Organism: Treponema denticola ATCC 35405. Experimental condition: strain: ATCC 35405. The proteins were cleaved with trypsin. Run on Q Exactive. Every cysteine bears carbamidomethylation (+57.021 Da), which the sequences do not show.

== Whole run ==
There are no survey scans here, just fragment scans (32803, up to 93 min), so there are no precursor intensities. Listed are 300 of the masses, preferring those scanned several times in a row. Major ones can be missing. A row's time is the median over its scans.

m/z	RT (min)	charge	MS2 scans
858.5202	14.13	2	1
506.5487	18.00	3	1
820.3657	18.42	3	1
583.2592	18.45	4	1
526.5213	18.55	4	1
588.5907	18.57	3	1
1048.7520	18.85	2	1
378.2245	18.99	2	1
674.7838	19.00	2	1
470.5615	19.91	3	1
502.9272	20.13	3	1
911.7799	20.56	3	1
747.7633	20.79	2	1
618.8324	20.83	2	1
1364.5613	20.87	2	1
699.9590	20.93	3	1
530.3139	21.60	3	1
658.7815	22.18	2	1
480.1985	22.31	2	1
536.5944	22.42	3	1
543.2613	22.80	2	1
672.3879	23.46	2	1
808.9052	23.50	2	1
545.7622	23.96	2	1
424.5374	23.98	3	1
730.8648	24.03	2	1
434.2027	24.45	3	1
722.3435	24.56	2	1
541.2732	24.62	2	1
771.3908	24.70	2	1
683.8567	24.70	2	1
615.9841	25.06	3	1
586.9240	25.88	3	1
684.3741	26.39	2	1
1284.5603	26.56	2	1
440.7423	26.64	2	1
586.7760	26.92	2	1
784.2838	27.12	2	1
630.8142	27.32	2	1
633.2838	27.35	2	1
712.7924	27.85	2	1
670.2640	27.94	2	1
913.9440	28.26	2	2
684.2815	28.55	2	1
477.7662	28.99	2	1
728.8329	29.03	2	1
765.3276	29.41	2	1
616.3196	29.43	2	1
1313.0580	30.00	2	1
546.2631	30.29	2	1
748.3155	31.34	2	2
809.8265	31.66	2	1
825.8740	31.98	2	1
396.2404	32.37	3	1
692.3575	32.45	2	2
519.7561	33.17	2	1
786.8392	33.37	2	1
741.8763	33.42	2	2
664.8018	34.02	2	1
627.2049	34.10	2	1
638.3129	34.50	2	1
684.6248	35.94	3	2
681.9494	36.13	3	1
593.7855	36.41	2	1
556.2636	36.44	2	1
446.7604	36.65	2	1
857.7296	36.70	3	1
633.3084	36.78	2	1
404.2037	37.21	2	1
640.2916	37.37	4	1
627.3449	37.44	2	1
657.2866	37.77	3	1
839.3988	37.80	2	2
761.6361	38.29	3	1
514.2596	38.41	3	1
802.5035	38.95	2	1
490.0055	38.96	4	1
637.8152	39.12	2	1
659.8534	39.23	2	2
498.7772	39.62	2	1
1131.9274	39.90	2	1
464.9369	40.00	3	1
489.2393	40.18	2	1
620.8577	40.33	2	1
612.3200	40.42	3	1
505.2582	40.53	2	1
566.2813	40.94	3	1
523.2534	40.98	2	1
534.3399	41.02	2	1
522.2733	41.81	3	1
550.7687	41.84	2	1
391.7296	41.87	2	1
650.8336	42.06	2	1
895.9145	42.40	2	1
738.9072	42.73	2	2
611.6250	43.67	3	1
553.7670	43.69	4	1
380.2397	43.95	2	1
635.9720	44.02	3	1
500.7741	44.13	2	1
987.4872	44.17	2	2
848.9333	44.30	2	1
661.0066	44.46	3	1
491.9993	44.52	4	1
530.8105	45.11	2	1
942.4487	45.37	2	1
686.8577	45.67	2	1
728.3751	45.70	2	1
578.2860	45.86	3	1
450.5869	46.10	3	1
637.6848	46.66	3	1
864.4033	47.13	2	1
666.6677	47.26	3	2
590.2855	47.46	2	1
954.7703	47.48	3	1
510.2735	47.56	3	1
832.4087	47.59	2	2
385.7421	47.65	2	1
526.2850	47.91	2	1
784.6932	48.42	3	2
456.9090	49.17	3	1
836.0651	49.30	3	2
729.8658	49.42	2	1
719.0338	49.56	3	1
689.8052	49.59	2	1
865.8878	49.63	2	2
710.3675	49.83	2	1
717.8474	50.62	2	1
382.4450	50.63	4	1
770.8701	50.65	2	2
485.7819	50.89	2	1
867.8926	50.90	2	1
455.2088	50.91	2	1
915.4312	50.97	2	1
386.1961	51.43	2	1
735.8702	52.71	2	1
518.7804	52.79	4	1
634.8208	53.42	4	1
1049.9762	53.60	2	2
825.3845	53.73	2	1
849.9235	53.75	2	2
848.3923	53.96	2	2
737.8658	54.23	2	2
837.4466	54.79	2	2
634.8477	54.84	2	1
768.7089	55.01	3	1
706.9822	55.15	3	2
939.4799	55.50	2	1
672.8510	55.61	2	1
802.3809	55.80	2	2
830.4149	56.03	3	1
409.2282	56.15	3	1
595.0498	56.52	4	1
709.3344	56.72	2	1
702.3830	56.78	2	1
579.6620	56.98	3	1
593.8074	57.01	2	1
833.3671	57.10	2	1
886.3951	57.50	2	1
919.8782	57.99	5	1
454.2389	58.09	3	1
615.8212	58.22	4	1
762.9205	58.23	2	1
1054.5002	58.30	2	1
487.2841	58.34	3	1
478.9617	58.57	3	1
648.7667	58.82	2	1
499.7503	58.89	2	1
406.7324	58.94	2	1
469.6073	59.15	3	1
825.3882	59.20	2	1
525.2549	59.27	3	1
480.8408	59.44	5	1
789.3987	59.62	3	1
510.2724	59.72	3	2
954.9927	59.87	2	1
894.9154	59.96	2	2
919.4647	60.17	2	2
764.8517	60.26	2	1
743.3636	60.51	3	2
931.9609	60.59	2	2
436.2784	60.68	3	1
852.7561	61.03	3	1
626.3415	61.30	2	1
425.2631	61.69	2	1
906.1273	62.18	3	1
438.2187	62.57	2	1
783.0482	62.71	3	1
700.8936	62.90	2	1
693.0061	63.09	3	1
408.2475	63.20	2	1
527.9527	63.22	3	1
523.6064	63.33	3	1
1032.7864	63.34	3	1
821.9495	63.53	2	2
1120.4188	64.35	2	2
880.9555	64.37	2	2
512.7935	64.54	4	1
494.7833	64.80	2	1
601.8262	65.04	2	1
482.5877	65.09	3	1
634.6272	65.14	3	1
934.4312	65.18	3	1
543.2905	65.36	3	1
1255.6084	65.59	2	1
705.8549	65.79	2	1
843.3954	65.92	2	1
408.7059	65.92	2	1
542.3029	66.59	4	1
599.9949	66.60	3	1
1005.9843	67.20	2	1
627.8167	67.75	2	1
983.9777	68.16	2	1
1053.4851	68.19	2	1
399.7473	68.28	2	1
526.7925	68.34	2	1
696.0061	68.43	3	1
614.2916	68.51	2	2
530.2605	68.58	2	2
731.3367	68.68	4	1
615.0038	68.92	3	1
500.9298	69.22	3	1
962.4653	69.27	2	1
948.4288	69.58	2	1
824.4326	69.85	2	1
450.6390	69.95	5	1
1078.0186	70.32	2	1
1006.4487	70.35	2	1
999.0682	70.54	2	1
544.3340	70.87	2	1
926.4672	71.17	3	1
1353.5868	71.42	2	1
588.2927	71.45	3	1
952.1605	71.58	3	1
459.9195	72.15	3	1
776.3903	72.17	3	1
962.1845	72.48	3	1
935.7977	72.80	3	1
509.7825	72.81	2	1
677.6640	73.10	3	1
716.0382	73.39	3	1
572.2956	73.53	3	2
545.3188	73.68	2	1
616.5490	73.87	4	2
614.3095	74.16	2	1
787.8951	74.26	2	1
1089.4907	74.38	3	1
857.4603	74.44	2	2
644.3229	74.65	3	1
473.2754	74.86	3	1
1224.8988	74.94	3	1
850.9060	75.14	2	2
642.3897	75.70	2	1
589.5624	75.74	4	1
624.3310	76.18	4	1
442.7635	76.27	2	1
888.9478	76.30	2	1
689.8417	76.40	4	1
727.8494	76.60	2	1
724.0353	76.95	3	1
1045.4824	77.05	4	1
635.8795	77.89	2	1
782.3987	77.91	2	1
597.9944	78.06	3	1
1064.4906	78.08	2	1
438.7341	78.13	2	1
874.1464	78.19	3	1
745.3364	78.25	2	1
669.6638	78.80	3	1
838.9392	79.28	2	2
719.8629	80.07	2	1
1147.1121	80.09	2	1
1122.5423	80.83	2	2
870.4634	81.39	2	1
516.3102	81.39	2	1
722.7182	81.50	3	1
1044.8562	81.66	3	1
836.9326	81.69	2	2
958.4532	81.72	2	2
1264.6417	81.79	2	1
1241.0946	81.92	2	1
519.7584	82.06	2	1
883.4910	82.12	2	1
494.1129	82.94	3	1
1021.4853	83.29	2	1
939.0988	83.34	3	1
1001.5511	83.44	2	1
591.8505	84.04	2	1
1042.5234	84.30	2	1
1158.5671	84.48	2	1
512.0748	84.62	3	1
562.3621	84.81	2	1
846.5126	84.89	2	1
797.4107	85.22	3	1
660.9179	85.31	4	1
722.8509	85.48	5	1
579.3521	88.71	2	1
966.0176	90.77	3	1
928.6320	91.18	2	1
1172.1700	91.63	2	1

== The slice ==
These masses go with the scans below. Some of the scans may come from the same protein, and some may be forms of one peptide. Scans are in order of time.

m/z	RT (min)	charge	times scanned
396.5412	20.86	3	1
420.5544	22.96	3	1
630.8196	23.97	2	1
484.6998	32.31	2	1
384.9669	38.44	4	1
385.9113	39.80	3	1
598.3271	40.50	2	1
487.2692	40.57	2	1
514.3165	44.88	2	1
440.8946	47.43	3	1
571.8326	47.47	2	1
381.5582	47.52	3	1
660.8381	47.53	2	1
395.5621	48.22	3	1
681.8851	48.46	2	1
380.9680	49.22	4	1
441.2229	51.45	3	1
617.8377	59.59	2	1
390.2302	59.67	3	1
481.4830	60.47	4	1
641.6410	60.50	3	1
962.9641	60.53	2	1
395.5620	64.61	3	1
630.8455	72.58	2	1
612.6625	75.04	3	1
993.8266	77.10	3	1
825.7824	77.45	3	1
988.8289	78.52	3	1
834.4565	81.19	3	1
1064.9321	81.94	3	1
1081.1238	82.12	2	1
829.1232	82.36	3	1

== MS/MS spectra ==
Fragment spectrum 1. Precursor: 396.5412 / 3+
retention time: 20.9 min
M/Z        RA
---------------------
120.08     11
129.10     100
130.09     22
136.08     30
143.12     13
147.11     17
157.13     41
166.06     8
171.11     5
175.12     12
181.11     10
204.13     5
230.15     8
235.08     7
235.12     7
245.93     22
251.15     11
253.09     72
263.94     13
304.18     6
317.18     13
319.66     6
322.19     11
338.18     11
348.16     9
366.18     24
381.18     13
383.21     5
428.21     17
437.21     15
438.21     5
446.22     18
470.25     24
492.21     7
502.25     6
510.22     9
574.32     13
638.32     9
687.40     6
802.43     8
Candidates, best first:
* ALHDIKESM(+15.99)K (prob. 99%)
Source protein: Pyruvate, phosphate dikinase (TDE_0844, Q73PF5)
Fragment matches:
129.10,y1-H2O
130.09,y1-NH3
147.11,y1
157.13,a2
230.15,y2-CH4SO
304.18,b3-H2O
317.18,y3-CH4SO
319.66,y5^2+
322.19,b3
366.18,internal LHD
381.18,y3
437.21,b4
446.22,y4-CH4SO
470.25,y8-CH4SO^2+
492.21,y4-H2O
502.25,y8^2+
510.22,y4
574.32,y5-CH4SO
638.32,y5
687.40,y6-CH4SO
802.43,y7-CH4SO

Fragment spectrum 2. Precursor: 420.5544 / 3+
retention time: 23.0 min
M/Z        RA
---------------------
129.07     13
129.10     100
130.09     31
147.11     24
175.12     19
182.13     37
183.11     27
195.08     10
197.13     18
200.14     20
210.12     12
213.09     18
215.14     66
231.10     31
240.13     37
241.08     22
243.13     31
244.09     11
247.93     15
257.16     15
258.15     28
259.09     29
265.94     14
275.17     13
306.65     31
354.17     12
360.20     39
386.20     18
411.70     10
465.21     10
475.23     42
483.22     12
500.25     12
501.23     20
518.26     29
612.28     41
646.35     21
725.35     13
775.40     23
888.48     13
Candidates, best first:
* IEELEKNEQK (prob. 99%)
Source protein: Pyruvate, phosphate dikinase (TDE_0844, Q73PF5)
Fragment matches:
129.10,y1-H2O
130.09,y1-NH3
147.11,y1
215.14,a2
243.13,b2
257.16,y2-H2O
258.15,y2-NH3
275.17,y2
354.17,b3-H2O
386.20,y3-H2O
501.23,y4-NH3
518.26,y4
646.35,y5
775.40,y6
888.48,y7

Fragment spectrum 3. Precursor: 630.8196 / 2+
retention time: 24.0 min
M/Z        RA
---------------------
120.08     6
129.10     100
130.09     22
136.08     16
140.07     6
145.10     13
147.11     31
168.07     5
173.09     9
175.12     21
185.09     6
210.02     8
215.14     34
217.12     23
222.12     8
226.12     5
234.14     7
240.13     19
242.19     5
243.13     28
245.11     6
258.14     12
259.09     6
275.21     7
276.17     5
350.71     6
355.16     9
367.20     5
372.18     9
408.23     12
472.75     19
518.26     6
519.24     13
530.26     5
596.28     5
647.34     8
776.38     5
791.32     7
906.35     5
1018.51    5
Relative to scan 2, this peptide measures about 0.98 Da heavier. Recurring here: scan 2's b2 and y1. Shifted by that mass: scan 2's y4 to 519.24, y5 to 647.34, y6 to 776.38.
Candidates, best first:
* IEELEKN(+0.98)EQK (prob. 65%)
* IEELEKNEQ(+0.98)K (prob. 35%)
Positional isomers that this scan does not fully resolve.
Source protein: Pyruvate, phosphate dikinase (TDE_0844, Q73PF5)
Fragment matches for the leading candidate:
129.10,y1-H2O
130.09,y1-NH3
147.11,y1
215.14,a2
243.13,b2
258.14,y2-NH3
372.18,b3
519.24,y4
647.34,y5
776.38,y6
1018.51,y8

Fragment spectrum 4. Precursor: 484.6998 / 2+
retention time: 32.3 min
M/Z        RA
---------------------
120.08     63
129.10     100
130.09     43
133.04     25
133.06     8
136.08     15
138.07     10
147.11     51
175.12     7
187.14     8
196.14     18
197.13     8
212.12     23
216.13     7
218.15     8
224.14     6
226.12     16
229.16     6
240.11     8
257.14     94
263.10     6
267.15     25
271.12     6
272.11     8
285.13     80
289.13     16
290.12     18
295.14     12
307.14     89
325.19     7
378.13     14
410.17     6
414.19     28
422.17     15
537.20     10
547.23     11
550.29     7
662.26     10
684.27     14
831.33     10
Candidates, best first:
* HFFDDCK (prob. 99%)
Source protein: Pyruvate, phosphate dikinase (TDE_0844, Q73PF5)
Fragment matches:
120.08,F immonium
129.10,y1-H2O
130.09,y1-NH3
133.04,C(cam) immonium
147.11,y1
257.14,a2
263.10,internal FD
267.15,internal FF-CO
285.13,b2
289.13,y2-H2O
290.12,y2-NH3
295.14,internal FF
307.14,y2
378.13,internal FDD
410.17,internal FFD
414.19,b3-H2O
422.17,y3
537.20,y4
547.23,b4
662.26,b5
684.27,y5
831.33,y6

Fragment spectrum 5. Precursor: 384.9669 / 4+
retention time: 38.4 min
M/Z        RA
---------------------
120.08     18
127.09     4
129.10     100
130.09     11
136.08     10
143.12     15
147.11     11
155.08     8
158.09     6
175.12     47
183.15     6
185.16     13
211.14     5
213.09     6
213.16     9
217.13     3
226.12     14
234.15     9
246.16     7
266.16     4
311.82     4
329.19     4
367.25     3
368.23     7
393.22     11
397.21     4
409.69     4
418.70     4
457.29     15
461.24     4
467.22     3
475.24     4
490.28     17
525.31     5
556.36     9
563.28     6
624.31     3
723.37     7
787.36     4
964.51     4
Candidates, best first:
* IGLKPGAIM(+15.99)DKYSK (prob. 90%)
Source protein: Pyruvate, phosphate dikinase (TDE_0844, Q73PF5)
Fragment matches:
129.10,y1-H2O
130.09,y1-NH3
136.08,Y immonium
143.12,a2
147.11,y1
234.15,y2
397.21,y3
525.31,y4
563.28,y10^2+
723.37,y6-CH4SO
787.36,y6
964.51,y9-CH4SO

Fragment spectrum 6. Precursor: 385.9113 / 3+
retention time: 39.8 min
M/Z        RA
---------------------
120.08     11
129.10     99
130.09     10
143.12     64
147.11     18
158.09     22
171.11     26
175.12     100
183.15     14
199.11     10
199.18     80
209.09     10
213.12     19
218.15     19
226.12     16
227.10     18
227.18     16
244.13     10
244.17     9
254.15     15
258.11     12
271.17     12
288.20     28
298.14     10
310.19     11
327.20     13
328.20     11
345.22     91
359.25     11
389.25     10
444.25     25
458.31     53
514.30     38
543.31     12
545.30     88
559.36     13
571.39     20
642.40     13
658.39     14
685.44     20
Candidates, best first:
* KVDKNLLGIR (prob. 95%)
Source protein: Pyruvate, phosphate dikinase (TDE_0844, Q73PF5)
Fragment matches:
158.09,y1-NH3
175.12,y1
271.17,y2-NH3
288.20,y2
328.20,y3-NH3
345.22,y3
458.31,y4
571.39,y5
685.44,y6

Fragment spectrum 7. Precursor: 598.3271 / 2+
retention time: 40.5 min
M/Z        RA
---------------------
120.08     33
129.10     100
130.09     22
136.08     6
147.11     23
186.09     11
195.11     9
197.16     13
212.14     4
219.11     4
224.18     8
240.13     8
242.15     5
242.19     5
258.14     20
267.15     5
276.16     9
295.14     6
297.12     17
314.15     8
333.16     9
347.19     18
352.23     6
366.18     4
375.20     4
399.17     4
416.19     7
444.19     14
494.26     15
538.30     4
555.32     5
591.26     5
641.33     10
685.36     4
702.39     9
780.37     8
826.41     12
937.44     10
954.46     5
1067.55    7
Candidates, best first:
* KLQGQFFAEK (prob. 99%)
Source protein: Pyruvate, phosphate dikinase (TDE_0844, Q73PF5)
Fragment matches:
120.08,F immonium
129.10,y1-H2O
130.09,y1-NH3
147.11,y1
186.09,internal QG
219.11,internal FA
224.18,b2-H2O
242.15,internal LQ
242.19,b2
258.14,y2-H2O
267.15,internal FF-CO
276.16,y2
295.14,internal FF
314.15,internal QGQ
333.16,internal GQF
347.19,y3
352.23,b3-H2O
366.18,internal FFA
494.26,y4
538.30,b5-NH3
555.32,b5
641.33,y5
685.36,b6-NH3
702.39,b6
826.41,y7
937.44,y8-NH3
954.46,y8
1067.55,y9

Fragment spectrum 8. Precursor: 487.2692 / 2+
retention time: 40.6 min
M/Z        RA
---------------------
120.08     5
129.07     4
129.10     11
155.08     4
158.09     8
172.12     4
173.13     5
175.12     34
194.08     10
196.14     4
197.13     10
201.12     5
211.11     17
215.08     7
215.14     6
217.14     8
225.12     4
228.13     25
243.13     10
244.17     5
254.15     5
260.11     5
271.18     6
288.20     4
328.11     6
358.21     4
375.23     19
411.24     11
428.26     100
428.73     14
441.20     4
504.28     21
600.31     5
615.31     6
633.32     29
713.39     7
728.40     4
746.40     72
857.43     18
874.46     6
Candidates, best first:
* VQLEESIR (prob. 99%)
Source protein: Pyruvate, phosphate dikinase (TDE_0844, Q73PF5)
Fragment matches:
158.09,y1-NH3
173.13,internal SI-CO
175.12,y1
201.12,internal SI
211.11,b2-NH3
215.14,internal LE-CO
225.12,internal LE-H2O
228.13,b2
243.13,internal LE
271.18,y2-NH3
288.20,y2
358.21,y3-NH3
375.23,y3
428.73,y7-H2O^2+
504.28,y4
615.31,y5-H2O
633.32,y5
728.40,y6-H2O
746.40,y6
857.43,y7-NH3
874.46,y7

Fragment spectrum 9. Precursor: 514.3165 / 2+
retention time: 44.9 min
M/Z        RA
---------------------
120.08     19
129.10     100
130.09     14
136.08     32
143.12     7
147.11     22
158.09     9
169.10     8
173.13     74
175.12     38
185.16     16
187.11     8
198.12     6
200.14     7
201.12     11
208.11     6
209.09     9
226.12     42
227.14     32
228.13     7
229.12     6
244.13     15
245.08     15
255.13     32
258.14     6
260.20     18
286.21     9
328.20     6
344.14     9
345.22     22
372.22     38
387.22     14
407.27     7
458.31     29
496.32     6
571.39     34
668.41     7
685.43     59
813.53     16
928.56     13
Against scan 6, the neutral mass is about 128.09 Da lighter. The peaks in common include that scan's y1, y3, y4, y5 and y6.
Candidates, best first:
* VDKNLLGIR (prob. 99%)
Source protein: Pyruvate, phosphate dikinase (TDE_0844, Q73PF5)
Fragment matches:
158.09,y1-NH3
175.12,y1
187.11,a2
328.20,y3-NH3
345.22,y3
407.27,y7^2+
458.31,y4
571.39,y5
668.41,y6-NH3
685.43,y6
813.53,y7
928.56,y8

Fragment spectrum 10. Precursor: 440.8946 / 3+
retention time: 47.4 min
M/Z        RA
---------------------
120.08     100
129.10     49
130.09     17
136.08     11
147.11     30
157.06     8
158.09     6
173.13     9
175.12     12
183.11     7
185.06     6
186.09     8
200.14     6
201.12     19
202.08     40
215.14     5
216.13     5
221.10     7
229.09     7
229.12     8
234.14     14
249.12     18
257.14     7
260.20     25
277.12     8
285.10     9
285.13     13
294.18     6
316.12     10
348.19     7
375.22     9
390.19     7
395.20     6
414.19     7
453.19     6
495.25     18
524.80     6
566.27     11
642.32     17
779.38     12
Candidates, best first:
* ISNNIHFFNSK (prob. 99%)
Source protein: Pyruvate, phosphate dikinase (TDE_0844, Q73PF5)
Fragment matches:
120.08,F immonium
129.10,y1-H2O
130.09,y1-NH3
147.11,y1
173.13,a2
183.11,b2-H2O
201.12,b2
202.08,internal SN
216.13,y2-H2O
229.09,internal NN
234.14,y2
257.14,internal HF-CO
285.13,internal HF
316.12,internal SNN
348.19,y3
390.19,y6^2+
495.25,y4
642.32,y5
779.38,y6

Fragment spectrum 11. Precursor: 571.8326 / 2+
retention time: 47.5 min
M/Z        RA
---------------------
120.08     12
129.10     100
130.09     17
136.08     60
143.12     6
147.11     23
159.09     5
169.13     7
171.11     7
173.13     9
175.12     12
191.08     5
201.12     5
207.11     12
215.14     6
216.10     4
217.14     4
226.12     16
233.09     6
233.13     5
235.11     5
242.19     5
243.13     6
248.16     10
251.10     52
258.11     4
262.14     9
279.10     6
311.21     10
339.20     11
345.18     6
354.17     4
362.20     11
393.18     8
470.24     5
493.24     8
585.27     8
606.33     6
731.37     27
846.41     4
Candidates, best first:
* IGLKPGAIMDK (prob. 99%)
Source protein: Pyruvate, phosphate dikinase (TDE_0844, Q73PF5)
Fragment matches:
129.10,y1-H2O
130.09,y1-NH3
143.12,a2
147.11,y1
171.11,b2
262.14,y2
393.18,y3
731.37,y7

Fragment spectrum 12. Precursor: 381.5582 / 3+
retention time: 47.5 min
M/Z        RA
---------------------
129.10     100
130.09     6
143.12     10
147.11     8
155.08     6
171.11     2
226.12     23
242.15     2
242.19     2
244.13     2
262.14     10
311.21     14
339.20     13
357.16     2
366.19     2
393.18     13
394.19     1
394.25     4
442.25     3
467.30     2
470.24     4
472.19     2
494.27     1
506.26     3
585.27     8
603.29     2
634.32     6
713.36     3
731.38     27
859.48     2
Same neutral mass as scan 11, at another charge and at about the same time. The peaks in common include that scan's b2, y1, y2, y3 and y7.
Candidates, best first:
* IGLKPGAIMDK (prob. 99%)
Source protein: Pyruvate, phosphate dikinase (TDE_0844, Q73PF5)
Fragment matches:
129.10,y1-H2O
130.09,y1-NH3
143.12,a2
147.11,y1
171.11,b2
226.12,internal PGA
242.15,internal GAI
244.13,y2-H2O
262.14,y2
339.20,internal PGAI
366.19,y7^2+
393.18,y3
470.24,internal PGAIM
506.26,y4
585.27,internal PGAIMD
634.32,y6
713.36,y7-H2O
731.38,y7
859.48,y8

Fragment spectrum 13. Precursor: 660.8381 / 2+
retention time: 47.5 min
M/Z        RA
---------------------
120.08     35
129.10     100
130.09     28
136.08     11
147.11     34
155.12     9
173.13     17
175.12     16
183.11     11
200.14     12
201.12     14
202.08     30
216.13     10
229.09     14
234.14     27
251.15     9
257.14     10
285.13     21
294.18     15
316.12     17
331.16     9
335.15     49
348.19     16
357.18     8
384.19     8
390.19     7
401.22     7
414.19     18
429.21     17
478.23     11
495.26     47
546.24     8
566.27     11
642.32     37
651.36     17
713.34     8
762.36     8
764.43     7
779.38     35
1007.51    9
The same neutral mass as scan 10, in a different charge state and at about the same time. Recurring here: scan 10's b2, y1, y2, y3, y4, y5, y6 and y6^2+.
Candidates, best first:
* ISNNIHFFNSK (prob. 99%)
Source protein: Pyruvate, phosphate dikinase (TDE_0844, Q73PF5)
Fragment matches:
120.08,F immonium
129.10,y1-H2O
130.09,y1-NH3
147.11,y1
173.13,a2
183.11,b2-H2O
201.12,b2
202.08,internal SN
216.13,y2-H2O
229.09,internal NN
234.14,y2
251.15,internal IH
257.14,internal HF-CO
285.13,internal HF
316.12,internal SNN
331.16,y3-NH3
348.19,y3
390.19,y6^2+
401.22,a4
429.21,b4
478.23,y4-NH3
495.26,y4
546.24,internal HFFN
642.32,y5
762.36,y6-NH3
779.38,y6

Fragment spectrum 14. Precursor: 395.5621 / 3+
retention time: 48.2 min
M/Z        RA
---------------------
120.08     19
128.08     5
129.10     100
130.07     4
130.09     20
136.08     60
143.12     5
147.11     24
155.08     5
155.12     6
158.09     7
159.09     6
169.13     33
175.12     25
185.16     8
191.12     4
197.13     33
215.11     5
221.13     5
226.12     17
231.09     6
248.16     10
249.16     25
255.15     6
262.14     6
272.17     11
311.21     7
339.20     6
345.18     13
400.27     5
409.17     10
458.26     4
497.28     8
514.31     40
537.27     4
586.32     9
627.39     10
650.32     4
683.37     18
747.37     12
Candidates, best first:
* (+26.02)-IGLKPGAIM(+15.99)DK (prob. 85%)
Source protein: Pyruvate, phosphate dikinase (TDE_0844, Q73PF5)
Fragment matches:
129.10,y1-H2O
130.09,y1-NH3
147.11,y1
169.13,a2
197.13,b2
226.12,internal PGA
262.14,y2
339.20,internal PGAI
345.18,y3-CH4SO
409.17,y3
586.32,y6-CH4SO
650.32,y6
683.37,y7-CH4SO
747.37,y7

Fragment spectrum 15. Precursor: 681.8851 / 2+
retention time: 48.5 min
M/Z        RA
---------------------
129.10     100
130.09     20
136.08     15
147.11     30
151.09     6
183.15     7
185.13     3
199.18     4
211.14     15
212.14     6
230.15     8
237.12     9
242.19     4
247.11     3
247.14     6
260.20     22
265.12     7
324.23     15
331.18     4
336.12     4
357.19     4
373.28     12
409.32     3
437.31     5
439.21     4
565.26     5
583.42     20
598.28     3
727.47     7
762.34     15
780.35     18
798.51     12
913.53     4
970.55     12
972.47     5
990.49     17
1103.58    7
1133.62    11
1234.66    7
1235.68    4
Candidates, best first:
* KTYGDAGSPLLLK (prob. 99%)
Source protein: Pyruvate, phosphate dikinase (TDE_0844, Q73PF5)
Fragment matches:
129.10,y1-H2O
130.09,y1-NH3
136.08,Y immonium
147.11,y1
183.15,internal PL-CO
211.14,internal PL
212.14,b2-H2O
230.15,b2
237.12,internal TY-CO
242.19,y2-H2O
247.11,internal TY-H2O
260.20,y2
265.12,internal TY
324.23,internal PLL
336.12,internal YGD
373.28,y3
437.31,internal PLLL
439.21,b9^2+
565.26,b5
583.42,y5
727.47,y7
762.34,b8-H2O
780.35,b8
798.51,y8
913.53,y9
970.55,y10
972.47,b10-H2O
990.49,b10
1103.58,b11
1133.62,y11
1234.66,y12

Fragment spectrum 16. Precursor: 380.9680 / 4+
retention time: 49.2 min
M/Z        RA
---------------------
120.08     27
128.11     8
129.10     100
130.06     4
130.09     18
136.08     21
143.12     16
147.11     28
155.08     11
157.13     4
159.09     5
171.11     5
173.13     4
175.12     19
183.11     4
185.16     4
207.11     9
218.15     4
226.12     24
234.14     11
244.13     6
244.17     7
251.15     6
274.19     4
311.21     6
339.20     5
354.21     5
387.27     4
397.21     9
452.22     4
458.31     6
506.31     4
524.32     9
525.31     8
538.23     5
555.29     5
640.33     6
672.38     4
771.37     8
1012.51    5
Compared with scan 5, the neutral mass is about 16.00 Da lighter. Shared peaks include that scan's y1, y2, y3 and y4. Moved by the same mass, divided by the ion's charge: scan 5's y6 to 771.37, y10^2+ to 555.29.
Candidates, best first:
* IGLKPGAIMDKYSK (prob. 99%)
Source protein: Pyruvate, phosphate dikinase (TDE_0844, Q73PF5)
Fragment matches:
129.10,y1-H2O
130.09,y1-NH3
136.08,Y immonium
143.12,a2
147.11,y1
171.11,b2
226.12,internal PGA
234.14,y2
339.20,internal PGAI
354.21,internal KPGA
397.21,y3
525.31,y4
538.23,internal MDKY
555.29,y10^2+
640.33,y5
771.37,y6
1012.51,y9

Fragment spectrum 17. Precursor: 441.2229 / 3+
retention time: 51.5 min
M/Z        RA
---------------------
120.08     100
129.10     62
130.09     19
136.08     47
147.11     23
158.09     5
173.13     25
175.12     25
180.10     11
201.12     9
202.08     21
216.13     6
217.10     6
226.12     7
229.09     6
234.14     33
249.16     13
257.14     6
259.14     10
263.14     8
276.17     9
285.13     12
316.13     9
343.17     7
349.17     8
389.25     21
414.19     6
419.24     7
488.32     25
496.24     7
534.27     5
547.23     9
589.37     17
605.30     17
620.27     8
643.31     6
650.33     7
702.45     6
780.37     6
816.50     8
Compared with scan 10, the neutral mass is about 0.98 Da heavier. Shared peaks include that scan's b2, y1 and y2. Moved by the same mass: scan 10's y3 to 349.17, y4 to 496.24, y5 to 643.31, y6 to 780.37.
Candidates, best first:
* ISNNIHFFN(+0.98)SK (prob. 99%)
Source protein: Pyruvate, phosphate dikinase (TDE_0844, Q73PF5)
Fragment matches:
120.08,F immonium
129.10,y1-H2O
130.09,y1-NH3
147.11,y1
173.13,a2
201.12,b2
216.13,y2-H2O
234.14,y2
316.13,internal SNN
349.17,y3
496.24,y4
547.23,internal HFFN(+0.98)
643.31,y5
780.37,y6

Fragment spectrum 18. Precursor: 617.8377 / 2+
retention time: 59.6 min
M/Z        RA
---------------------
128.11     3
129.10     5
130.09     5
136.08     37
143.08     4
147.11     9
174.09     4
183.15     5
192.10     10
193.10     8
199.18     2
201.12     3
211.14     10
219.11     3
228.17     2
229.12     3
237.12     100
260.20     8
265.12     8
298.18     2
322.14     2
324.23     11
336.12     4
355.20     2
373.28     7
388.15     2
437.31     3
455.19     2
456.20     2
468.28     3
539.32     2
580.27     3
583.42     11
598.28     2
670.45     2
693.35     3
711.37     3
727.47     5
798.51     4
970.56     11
Against scan 15, this peptide measures about 128.09 Da lighter. The peaks in common include that scan's y1, y2, y3, y5, y7, y8 and y10.
Candidates, best first:
* TYGDAGSPLLLK (prob. 99%)
Source protein: Pyruvate, phosphate dikinase (TDE_0844, Q73PF5)
Fragment matches:
129.10,y1-H2O
130.09,y1-NH3
136.08,Y immonium
147.11,y1
183.15,internal PL-CO
211.14,internal PL
237.12,a2
260.20,y2
265.12,b2
298.18,internal SPL
322.14,b3
324.23,internal PLL
336.12,internal YGD
355.20,internal GSPL
373.28,y3
437.31,internal PLLL
583.42,y5
670.45,y6
727.47,y7
798.51,y8
970.56,y10

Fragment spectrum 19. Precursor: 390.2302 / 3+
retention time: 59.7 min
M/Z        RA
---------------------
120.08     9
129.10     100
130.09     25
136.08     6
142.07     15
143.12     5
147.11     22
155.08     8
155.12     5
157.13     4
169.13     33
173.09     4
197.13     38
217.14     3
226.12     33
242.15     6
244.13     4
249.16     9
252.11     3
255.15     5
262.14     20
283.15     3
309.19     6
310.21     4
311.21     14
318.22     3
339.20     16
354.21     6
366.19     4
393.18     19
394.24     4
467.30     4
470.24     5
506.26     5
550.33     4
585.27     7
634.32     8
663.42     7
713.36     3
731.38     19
Relative to scan 14, this peptide measures about 16.00 Da lighter. Recurring here: that scan's b2, y1 and y2. Shifted by that mass: that scan's y3 to 393.18, y6 to 634.32, y7 to 731.38.
Candidates, best first:
* (+26.02)-IGLKPGAIMDK (prob. 85%)
Source protein: Pyruvate, phosphate dikinase (TDE_0844, Q73PF5)
Fragment matches:
129.10,y1-H2O
130.09,y1-NH3
147.11,y1
155.08,internal PG
169.13,a2
197.13,b2
226.12,internal PGA
242.15,internal GAI
244.13,y2-H2O
262.14,y2
310.21,b3
339.20,internal PGAI
354.21,internal KPGA
366.19,y7^2+
393.18,y3
470.24,internal PGAIM
506.26,y4
585.27,internal PGAIMD
634.32,y6
663.42,b7
713.36,y7-H2O
731.38,y7

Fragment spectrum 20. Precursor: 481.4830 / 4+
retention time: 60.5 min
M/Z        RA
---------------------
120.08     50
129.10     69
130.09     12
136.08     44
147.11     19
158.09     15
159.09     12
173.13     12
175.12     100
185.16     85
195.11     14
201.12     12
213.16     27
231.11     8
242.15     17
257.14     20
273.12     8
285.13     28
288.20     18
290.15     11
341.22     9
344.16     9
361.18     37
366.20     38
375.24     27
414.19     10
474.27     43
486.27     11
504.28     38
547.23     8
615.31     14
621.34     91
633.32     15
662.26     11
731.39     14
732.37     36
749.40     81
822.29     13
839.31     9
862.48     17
Compared with scan 8, the neutral mass is about 949.38 Da heavier. Shared peaks include scan 8's y1, y2, y3, y4 and y5.
Candidates, best first:
* HFFDDCKVQLEESIR (prob. 99%)
Source protein: Pyruvate, phosphate dikinase (TDE_0844, Q73PF5)
Fragment matches:
120.08,F immonium
158.09,y1-NH3
175.12,y1
257.14,a2
285.13,b2
288.20,y2
341.22,internal VQL
375.24,y3
414.19,b3-H2O
486.27,y4-H2O
504.28,y4
547.23,b4
615.31,y5-H2O
633.32,y5
662.26,b5
822.29,b6

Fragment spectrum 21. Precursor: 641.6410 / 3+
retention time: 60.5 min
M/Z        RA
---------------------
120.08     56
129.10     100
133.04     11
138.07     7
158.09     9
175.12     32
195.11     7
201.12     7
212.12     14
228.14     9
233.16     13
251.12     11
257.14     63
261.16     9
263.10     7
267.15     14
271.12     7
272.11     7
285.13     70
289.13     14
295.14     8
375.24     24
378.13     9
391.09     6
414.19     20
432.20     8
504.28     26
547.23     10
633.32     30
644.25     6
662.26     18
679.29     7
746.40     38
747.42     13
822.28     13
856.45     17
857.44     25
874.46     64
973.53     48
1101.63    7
The same neutral mass as scan 20, in a different charge state and at about the same time. Recurring here: scan 20's b2, b4, b5, b6, y1, y3, y4 and y5.
Candidates, best first:
* HFFDDCKVQLEESIR (prob. 99%)
Source protein: Pyruvate, phosphate dikinase (TDE_0844, Q73PF5)
Fragment matches:
120.08,F immonium
133.04,C(cam) immonium
158.09,y1-NH3
175.12,y1
201.12,internal SI
228.14,internal VQ
257.14,a2
263.10,internal FD
267.15,internal FF-CO
285.13,b2
289.13,internal CK
295.14,internal FF
375.24,y3
378.13,internal FDD
391.09,internal DDC
414.19,b3-H2O
432.20,b3
504.28,y4
547.23,b4
633.32,y5
644.25,b5-H2O
662.26,b5
746.40,y6
822.28,b6
856.45,y7-H2O
857.44,y7-NH3
874.46,y7
973.53,y8
1101.63,y9

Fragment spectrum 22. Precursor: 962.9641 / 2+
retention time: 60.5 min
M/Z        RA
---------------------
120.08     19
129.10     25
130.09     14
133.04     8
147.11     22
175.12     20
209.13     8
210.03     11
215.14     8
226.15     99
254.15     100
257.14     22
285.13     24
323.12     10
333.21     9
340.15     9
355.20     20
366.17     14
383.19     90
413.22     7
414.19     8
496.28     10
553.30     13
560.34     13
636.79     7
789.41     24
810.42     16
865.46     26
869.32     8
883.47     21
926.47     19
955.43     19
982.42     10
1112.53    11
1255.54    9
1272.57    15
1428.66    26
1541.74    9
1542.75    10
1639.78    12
Candidates, best first:
* HFFDDCKVQLEESIR at M+2 (prob. 40%)
Source protein: Pyruvate, phosphate dikinase (TDE_0844, Q73PF5), if the peptide is right
Fragment matches:
120.08,F immonium
133.04,C(cam) immonium
175.12,y1
257.14,a2
285.13,b2
414.19,b3-H2O
636.79,b10-H2O^2+
1272.57,b10-H2O

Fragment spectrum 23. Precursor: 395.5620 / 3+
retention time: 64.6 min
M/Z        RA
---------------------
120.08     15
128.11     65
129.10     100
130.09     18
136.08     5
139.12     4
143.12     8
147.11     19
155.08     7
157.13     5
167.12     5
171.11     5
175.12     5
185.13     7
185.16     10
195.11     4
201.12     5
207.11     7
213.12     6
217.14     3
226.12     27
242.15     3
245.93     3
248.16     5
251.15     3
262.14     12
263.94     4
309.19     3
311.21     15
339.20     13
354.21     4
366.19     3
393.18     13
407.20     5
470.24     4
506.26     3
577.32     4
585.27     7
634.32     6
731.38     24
Compared with scan 12, this peptide measures about 42.01 Da heavier. The peaks in common include that scan's y1, y2, y3, y4, y6, y7 and y7^2+. Shifted by that mass: scan 12's b2 to 213.12.
Candidates, best first:
* (+42.01)-IGLKPGAIMDK (prob. 85%)
Source protein: Pyruvate, phosphate dikinase (TDE_0844, Q73PF5)
Fragment matches:
128.11,a1
129.10,y1-H2O
130.09,y1-NH3
147.11,y1
185.13,a2
195.11,b2-H2O
213.12,b2
226.12,internal PGA
242.15,internal GAI
262.14,y2
339.20,internal PGAI
354.21,internal KPGA
366.19,y7^2+
393.18,y3
470.24,internal PGAIM
506.26,y4
585.27,internal PGAIMD
634.32,y6
731.38,y7

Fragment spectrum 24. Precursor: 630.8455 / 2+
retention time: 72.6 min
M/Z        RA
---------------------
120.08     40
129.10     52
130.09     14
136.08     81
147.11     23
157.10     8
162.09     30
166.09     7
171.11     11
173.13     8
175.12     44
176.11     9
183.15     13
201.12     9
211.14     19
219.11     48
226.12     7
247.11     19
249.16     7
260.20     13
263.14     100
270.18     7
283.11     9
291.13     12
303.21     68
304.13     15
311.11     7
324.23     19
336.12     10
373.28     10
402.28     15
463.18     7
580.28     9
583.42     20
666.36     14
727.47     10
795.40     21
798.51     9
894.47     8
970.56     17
Relative to scan 18, the neutral mass is about 26.02 Da heavier. The peaks in common include scan 18's y1, y2, y3, y5, y7, y8 and y10. Shifted by that mass: that scan's b2 to 291.13.
Candidates, best first:
* (+26.02)-TYGDAGSPLLLK (prob. 90%)
Source protein: Pyruvate, phosphate dikinase (TDE_0844, Q73PF5)
Fragment matches:
129.10,y1-H2O
130.09,y1-NH3
136.08,Y immonium
147.11,y1
260.20,y2
263.14,a2
291.13,b2
324.23,internal PLL
336.12,internal YGD
373.28,y3
463.18,b4
583.42,y5
727.47,y7
798.51,y8
970.56,y10

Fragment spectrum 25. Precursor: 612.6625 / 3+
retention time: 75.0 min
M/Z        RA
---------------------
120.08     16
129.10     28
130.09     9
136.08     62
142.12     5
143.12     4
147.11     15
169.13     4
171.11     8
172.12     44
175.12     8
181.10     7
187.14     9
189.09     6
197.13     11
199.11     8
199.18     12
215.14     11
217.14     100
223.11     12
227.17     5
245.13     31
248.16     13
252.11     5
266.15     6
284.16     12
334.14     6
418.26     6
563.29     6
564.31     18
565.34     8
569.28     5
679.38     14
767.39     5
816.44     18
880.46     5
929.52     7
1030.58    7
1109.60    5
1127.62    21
Candidates, best first:
* MLITSYPTLHNFGLTK (prob. 99%)
Source protein: Pyruvate, phosphate dikinase (TDE_0844, Q73PF5)
Fragment matches:
120.08,F immonium
129.10,y1-H2O
130.09,y1-NH3
136.08,Y immonium
143.12,internal GL-CO
147.11,y1
171.11,internal GL
181.10,internal PT-H2O
187.14,internal IT-CO
189.09,internal TS
197.13,internal IT-H2O
199.11,internal PT
199.18,internal LI-CO
215.14,internal IT
217.14,a2
227.17,internal LI
245.13,b2
248.16,y2
252.11,internal HN
418.26,y4
563.29,internal PTLHN
564.31,y10^2+
565.34,y5
679.38,y6
816.44,y7
929.52,y8
1030.58,y9
1109.60,y10-H2O
1127.62,y10

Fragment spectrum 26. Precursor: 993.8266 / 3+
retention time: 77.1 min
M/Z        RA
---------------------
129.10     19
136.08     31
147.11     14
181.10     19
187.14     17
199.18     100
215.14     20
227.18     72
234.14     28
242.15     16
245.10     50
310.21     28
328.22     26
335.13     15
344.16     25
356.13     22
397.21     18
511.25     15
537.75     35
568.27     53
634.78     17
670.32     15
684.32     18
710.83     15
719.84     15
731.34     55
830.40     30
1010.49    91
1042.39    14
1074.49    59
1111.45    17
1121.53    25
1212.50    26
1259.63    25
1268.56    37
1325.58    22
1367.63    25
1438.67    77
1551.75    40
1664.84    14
Candidates, best first:
* LLTLEEDSDHDVALLIQPM(+15.99)VYGNYSK (prob. 99%)
Source protein: Pyruvate, phosphate dikinase (TDE_0844, Q73PF5)
Fragment matches:
129.10,y1-H2O
136.08,Y immonium
147.11,y1
187.14,internal LT-CO
199.18,a2
215.14,internal LT
227.18,b2
234.14,y2
242.15,internal IQ
245.10,internal PM(+15.99)
310.21,b3-H2O
328.22,b3
335.13,internal YGN
344.16,internal PM(+15.99)V
397.21,y3
511.25,y4
537.75,y9^2+
568.27,y5
634.78,b11^2+
684.32,b12^2+
710.83,b13-H2O^2+
719.84,b13^2+
731.34,y6
830.40,y7
1010.49,y9-CH4SO
1074.49,y9
1268.56,b11
1367.63,b12
1438.67,b13
1551.75,b14
1664.84,b15

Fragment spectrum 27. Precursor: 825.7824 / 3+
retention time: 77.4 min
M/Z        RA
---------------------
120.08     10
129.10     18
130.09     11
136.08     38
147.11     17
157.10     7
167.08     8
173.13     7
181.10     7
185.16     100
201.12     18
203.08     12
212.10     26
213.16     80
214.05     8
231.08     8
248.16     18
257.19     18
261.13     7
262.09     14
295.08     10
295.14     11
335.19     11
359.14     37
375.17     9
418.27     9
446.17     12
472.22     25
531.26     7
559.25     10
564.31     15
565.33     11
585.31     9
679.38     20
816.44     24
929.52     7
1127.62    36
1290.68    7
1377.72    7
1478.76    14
Compared with scan 25, the neutral mass is about 639.36 Da heavier. Shared peaks include that scan's y2, y4, y5, y6, y7, y8, y10 and y10^2+.
Candidates, best first:
* LVISPNM(+15.99)LITSYPTLHNFGLTK (prob. 99%)
Source protein: Pyruvate, phosphate dikinase (TDE_0844, Q73PF5)
Fragment matches:
120.08,F immonium
129.10,y1-H2O
130.09,y1-NH3
136.08,Y immonium
147.11,y1
185.16,a2
201.12,y4-NH3^2+
212.10,internal PN
213.16,b2
248.16,y2
261.13,internal M(+15.99)L
262.09,internal NM(+15.99)
359.14,internal PNM(+15.99)
375.17,internal NM(+15.99)L
418.27,y4
446.17,internal SPNM(+15.99)
472.22,internal PNM(+15.99)L
564.31,y10^2+
565.33,y5
585.31,internal PNM(+15.99)LI
679.38,y6
816.44,y7
929.52,y8
1127.62,y10
1290.68,y11
1377.72,y12
1478.76,y13

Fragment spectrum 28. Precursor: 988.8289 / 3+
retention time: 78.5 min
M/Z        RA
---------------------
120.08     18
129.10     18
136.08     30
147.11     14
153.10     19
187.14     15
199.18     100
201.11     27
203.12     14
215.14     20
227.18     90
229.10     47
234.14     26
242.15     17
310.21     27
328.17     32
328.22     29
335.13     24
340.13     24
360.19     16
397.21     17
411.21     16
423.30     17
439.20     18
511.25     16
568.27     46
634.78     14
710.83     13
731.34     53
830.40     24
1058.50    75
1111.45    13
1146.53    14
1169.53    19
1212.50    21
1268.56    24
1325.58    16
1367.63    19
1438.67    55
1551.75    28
Candidates, best first:
* LLTLEEDSDHDVALLIQPMVYGNYSK at M+1 (prob. 99%)
Source protein: Pyruvate, phosphate dikinase (TDE_0844, Q73PF5)
Fragment matches:
129.10,y1-H2O
136.08,Y immonium
147.11,y1
187.14,internal LT-CO
199.18,a2
201.11,internal PM-CO
215.14,internal LT
227.18,b2
229.10,internal PM
234.14,y2
242.15,internal IQ
310.21,b3-H2O
328.17,internal PMV
328.22,b3
335.13,internal YGN
397.21,y3
423.30,b4-H2O
511.25,y4
568.27,y5
634.78,b11^2+
710.83,b13-H2O^2+
731.34,y6
830.40,y7
1058.50,y9
1169.53,y10-NH3
1268.56,b11
1367.63,b12
1438.67,b13
1551.75,b14

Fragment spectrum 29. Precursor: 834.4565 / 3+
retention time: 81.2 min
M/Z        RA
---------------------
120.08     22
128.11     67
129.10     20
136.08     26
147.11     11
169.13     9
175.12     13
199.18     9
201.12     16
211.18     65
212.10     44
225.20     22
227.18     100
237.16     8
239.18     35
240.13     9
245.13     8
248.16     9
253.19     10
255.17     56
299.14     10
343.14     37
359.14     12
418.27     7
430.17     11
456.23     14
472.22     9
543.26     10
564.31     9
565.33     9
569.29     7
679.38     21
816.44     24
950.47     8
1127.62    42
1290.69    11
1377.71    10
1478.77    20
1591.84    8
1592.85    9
Relative to scan 27, this peptide measures about 26.02 Da heavier. Shared peaks include that scan's y5, y6, y7, y10, y10^2+, y11, y12 and y13.
Candidates, best first:
* (+42.01)-LVISPNMLITSYPTLHNFGLTK (prob. 85%)
Source protein: Pyruvate, phosphate dikinase (TDE_0844, Q73PF5)
Fragment matches:
120.08,F immonium
128.11,a1
129.10,y1-H2O
136.08,Y immonium
147.11,y1
201.12,y4-NH3^2+
212.10,internal PN
227.18,a2
237.16,b2-H2O
245.13,internal ML
248.16,y2
255.17,b2
299.14,internal SPN
343.14,internal PNM
418.27,y4
430.17,internal SPNM
456.23,internal PNML
564.31,y10^2+
565.33,y5
679.38,y6
816.44,y7
1127.62,y10
1290.69,y11
1377.71,y12
1478.77,y13
1591.84,y14
1592.85,y14 iso1

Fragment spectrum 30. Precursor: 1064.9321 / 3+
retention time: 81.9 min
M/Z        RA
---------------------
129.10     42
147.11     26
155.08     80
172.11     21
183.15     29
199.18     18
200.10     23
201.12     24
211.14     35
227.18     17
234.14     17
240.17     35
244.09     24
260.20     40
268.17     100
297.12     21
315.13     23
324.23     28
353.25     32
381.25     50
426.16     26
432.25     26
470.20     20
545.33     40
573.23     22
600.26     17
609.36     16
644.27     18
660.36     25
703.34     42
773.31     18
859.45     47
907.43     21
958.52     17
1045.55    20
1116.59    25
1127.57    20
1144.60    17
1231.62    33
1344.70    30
Candidates, best first:
* QANEFAELKLPILPGIIIDASVAQDLGDIK at M+1 (prob. 85%)
* QAN(+0.98)EFAELKLPILPGIIIDASVAQDLGDIK (prob. 5%)
A deamidated peptide is hard to tell from a heavier isotope of the unmodified one.
Source protein: Pyruvate, phosphate dikinase (TDE_0844, Q73PF5)
Fragment matches for the leading candidate:
129.10,y1-H2O
147.11,y1
155.08,internal PG
172.11,a2
183.15,internal LP-CO
199.18,internal IL-CO
200.10,b2
211.14,internal LP
227.18,internal IL
244.09,internal NE
260.20,y2
268.17,internal LPG
297.12,b3-NH3
315.13,internal ANE
324.23,internal LPI
381.25,internal ILPG
426.16,b4-NH3
432.25,y4
545.33,y5
573.23,b5-NH3
609.36,internal PGIIID
644.27,b6-NH3
660.36,y6
773.31,b7-NH3
859.45,y8
958.52,y9
1045.55,y10
1116.59,y11
1127.57,b10-NH3
1144.60,b10
1231.62,y12
1344.70,y13

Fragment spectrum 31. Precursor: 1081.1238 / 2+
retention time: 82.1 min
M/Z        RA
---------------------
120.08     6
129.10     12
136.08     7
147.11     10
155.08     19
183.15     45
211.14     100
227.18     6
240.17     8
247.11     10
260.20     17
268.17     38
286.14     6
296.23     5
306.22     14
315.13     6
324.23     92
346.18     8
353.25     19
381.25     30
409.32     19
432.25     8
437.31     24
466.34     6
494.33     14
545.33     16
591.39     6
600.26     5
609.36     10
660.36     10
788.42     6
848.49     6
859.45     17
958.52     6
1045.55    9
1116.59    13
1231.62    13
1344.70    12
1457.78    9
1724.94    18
Candidates, best first:
* LPILPGIIIDASVAQDLGDIK (prob. 98%)
Source protein: Pyruvate, phosphate dikinase (TDE_0844, Q73PF5)
Fragment matches:
129.10,y1-H2O
147.11,y1
155.08,internal PG
183.15,a2
211.14,b2
227.18,internal IL
260.20,y2
268.17,internal LPG
286.14,internal DLG
296.23,a3
306.22,b3-H2O
315.13,internal AQD
324.23,b3
381.25,internal ILPG
409.32,a4
432.25,y4
437.31,b4
494.33,internal PGIII
545.33,y5
591.39,b6
609.36,internal PGIIID
660.36,y6
788.42,y7
859.45,y8
958.52,y9
1045.55,y10
1116.59,y11
1231.62,y12
1344.70,y13
1457.78,y14
1724.94,y17

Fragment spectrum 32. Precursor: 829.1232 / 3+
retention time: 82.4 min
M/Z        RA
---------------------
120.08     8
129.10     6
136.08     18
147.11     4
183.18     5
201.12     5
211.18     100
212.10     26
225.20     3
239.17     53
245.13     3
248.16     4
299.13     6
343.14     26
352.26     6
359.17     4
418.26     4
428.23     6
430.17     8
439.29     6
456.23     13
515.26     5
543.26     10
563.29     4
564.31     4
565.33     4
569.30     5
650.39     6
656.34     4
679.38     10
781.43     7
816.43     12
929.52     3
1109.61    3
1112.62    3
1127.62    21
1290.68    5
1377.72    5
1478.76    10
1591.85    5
Against scan 27, the neutral mass is about 10.02 Da heavier. Shared peaks include that scan's y6, y7, y8, y10, y10^2+, y11, y12 and y13.
Candidates, best first:
* (+26.02)-LVISPNMLITSYPTLHNFGLTK (prob. 90%)
Source protein: Pyruvate, phosphate dikinase (TDE_0844, Q73PF5)
Fragment matches:
120.08,F immonium
129.10,y1-H2O
136.08,Y immonium
147.11,y1
201.12,y4-NH3^2+
211.18,a2
212.10,internal PN
239.17,b2
245.13,internal ML
248.16,y2
299.13,internal SPN
343.14,internal PNM
352.26,b3
359.17,internal NML
418.26,y4
430.17,internal SPNM
439.29,b4
456.23,internal PNML
563.29,internal PTLHN
564.31,y10^2+
565.33,y5
650.39,b6
679.38,y6
781.43,b7
816.43,y7
929.52,y8
1109.61,y10-H2O
1127.62,y10
1290.68,y11
1377.72,y12
1478.76,y13
1591.85,y14

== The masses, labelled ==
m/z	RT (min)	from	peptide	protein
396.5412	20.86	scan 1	ALHDIKESM(+15.99)K	Pyruvate, phosphate dikinase (Q73PF5)
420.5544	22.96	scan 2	IEELEKNEQK	Pyruvate, phosphate dikinase (Q73PF5)
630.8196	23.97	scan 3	IEELEKN(+0.98)EQK (site uncertain)	Pyruvate, phosphate dikinase (Q73PF5)
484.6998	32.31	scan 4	HFFDDCK	Pyruvate, phosphate dikinase (Q73PF5)
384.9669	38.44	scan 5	IGLKPGAIM(+15.99)DKYSK	Pyruvate, phosphate dikinase (Q73PF5)
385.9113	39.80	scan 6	KVDKNLLGIR	Pyruvate, phosphate dikinase (Q73PF5)
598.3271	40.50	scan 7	KLQGQFFAEK	Pyruvate, phosphate dikinase (Q73PF5)
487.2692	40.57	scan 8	VQLEESIR	Pyruvate, phosphate dikinase (Q73PF5)
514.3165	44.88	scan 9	VDKNLLGIR	Pyruvate, phosphate dikinase (Q73PF5)
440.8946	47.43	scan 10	ISNNIHFFNSK	Pyruvate, phosphate dikinase (Q73PF5)
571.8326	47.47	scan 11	IGLKPGAIMDK	Pyruvate, phosphate dikinase (Q73PF5)
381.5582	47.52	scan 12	IGLKPGAIMDK	Pyruvate, phosphate dikinase (Q73PF5)
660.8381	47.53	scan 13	ISNNIHFFNSK	Pyruvate, phosphate dikinase (Q73PF5)
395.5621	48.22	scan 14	(+26.02)-IGLKPGAIM(+15.99)DK	Pyruvate, phosphate dikinase (Q73PF5)
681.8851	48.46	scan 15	KTYGDAGSPLLLK	Pyruvate, phosphate dikinase (Q73PF5)
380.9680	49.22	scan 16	IGLKPGAIMDKYSK	Pyruvate, phosphate dikinase (Q73PF5)
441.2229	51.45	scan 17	ISNNIHFFN(+0.98)SK	Pyruvate, phosphate dikinase (Q73PF5)
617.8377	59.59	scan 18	TYGDAGSPLLLK	Pyruvate, phosphate dikinase (Q73PF5)
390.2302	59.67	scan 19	(+26.02)-IGLKPGAIMDK	Pyruvate, phosphate dikinase (Q73PF5)
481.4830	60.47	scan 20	HFFDDCKVQLEESIR	Pyruvate, phosphate dikinase (Q73PF5)
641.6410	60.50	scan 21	HFFDDCKVQLEESIR	Pyruvate, phosphate dikinase (Q73PF5)
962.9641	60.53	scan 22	HFFDDCKVQLEESIR at M+2 (only a guess)	Pyruvate, phosphate dikinase (Q73PF5), if the peptide is right
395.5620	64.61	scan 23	(+42.01)-IGLKPGAIMDK	Pyruvate, phosphate dikinase (Q73PF5)
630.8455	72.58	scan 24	(+26.02)-TYGDAGSPLLLK	Pyruvate, phosphate dikinase (Q73PF5)
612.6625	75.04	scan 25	MLITSYPTLHNFGLTK	Pyruvate, phosphate dikinase (Q73PF5)
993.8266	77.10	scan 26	LLTLEEDSDHDVALLIQPM(+15.99)VYGNYSK	Pyruvate, phosphate dikinase (Q73PF5)
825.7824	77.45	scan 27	LVISPNM(+15.99)LITSYPTLHNFGLTK	Pyruvate, phosphate dikinase (Q73PF5)
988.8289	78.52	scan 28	LLTLEEDSDHDVALLIQPMVYGNYSK at M+1	Pyruvate, phosphate dikinase (Q73PF5)
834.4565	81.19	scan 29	(+42.01)-LVISPNMLITSYPTLHNFGLTK	Pyruvate, phosphate dikinase (Q73PF5)
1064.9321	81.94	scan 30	QANEFAELKLPILPGIIIDASVAQDLGDIK at M+1	Pyruvate, phosphate dikinase (Q73PF5)
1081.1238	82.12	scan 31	LPILPGIIIDASVAQDLGDIK	Pyruvate, phosphate dikinase (Q73PF5)
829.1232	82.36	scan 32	(+26.02)-LVISPNMLITSYPTLHNFGLTK	Pyruvate, phosphate dikinase (Q73PF5)

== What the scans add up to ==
- Scans 1, 2, 3, 4, 5, 6, 7, 8, 9, 10, 11, 12, 13, 14, 15, 16, 17, 18, 19, 20, 21, 23, 24, 25, 26, 27, 28, 29, 30, 31 and 32: 18 peptides of Pyruvate, phosphate dikinase (TDE_0844, Q73PF5). These scans cover residues 3-13, 19-28, 31-60, 78-112, 145-154, 161-170, 174-187, 192-206, 211-236 and 254-263 of its 935 residues. Scan 22 may belong here too.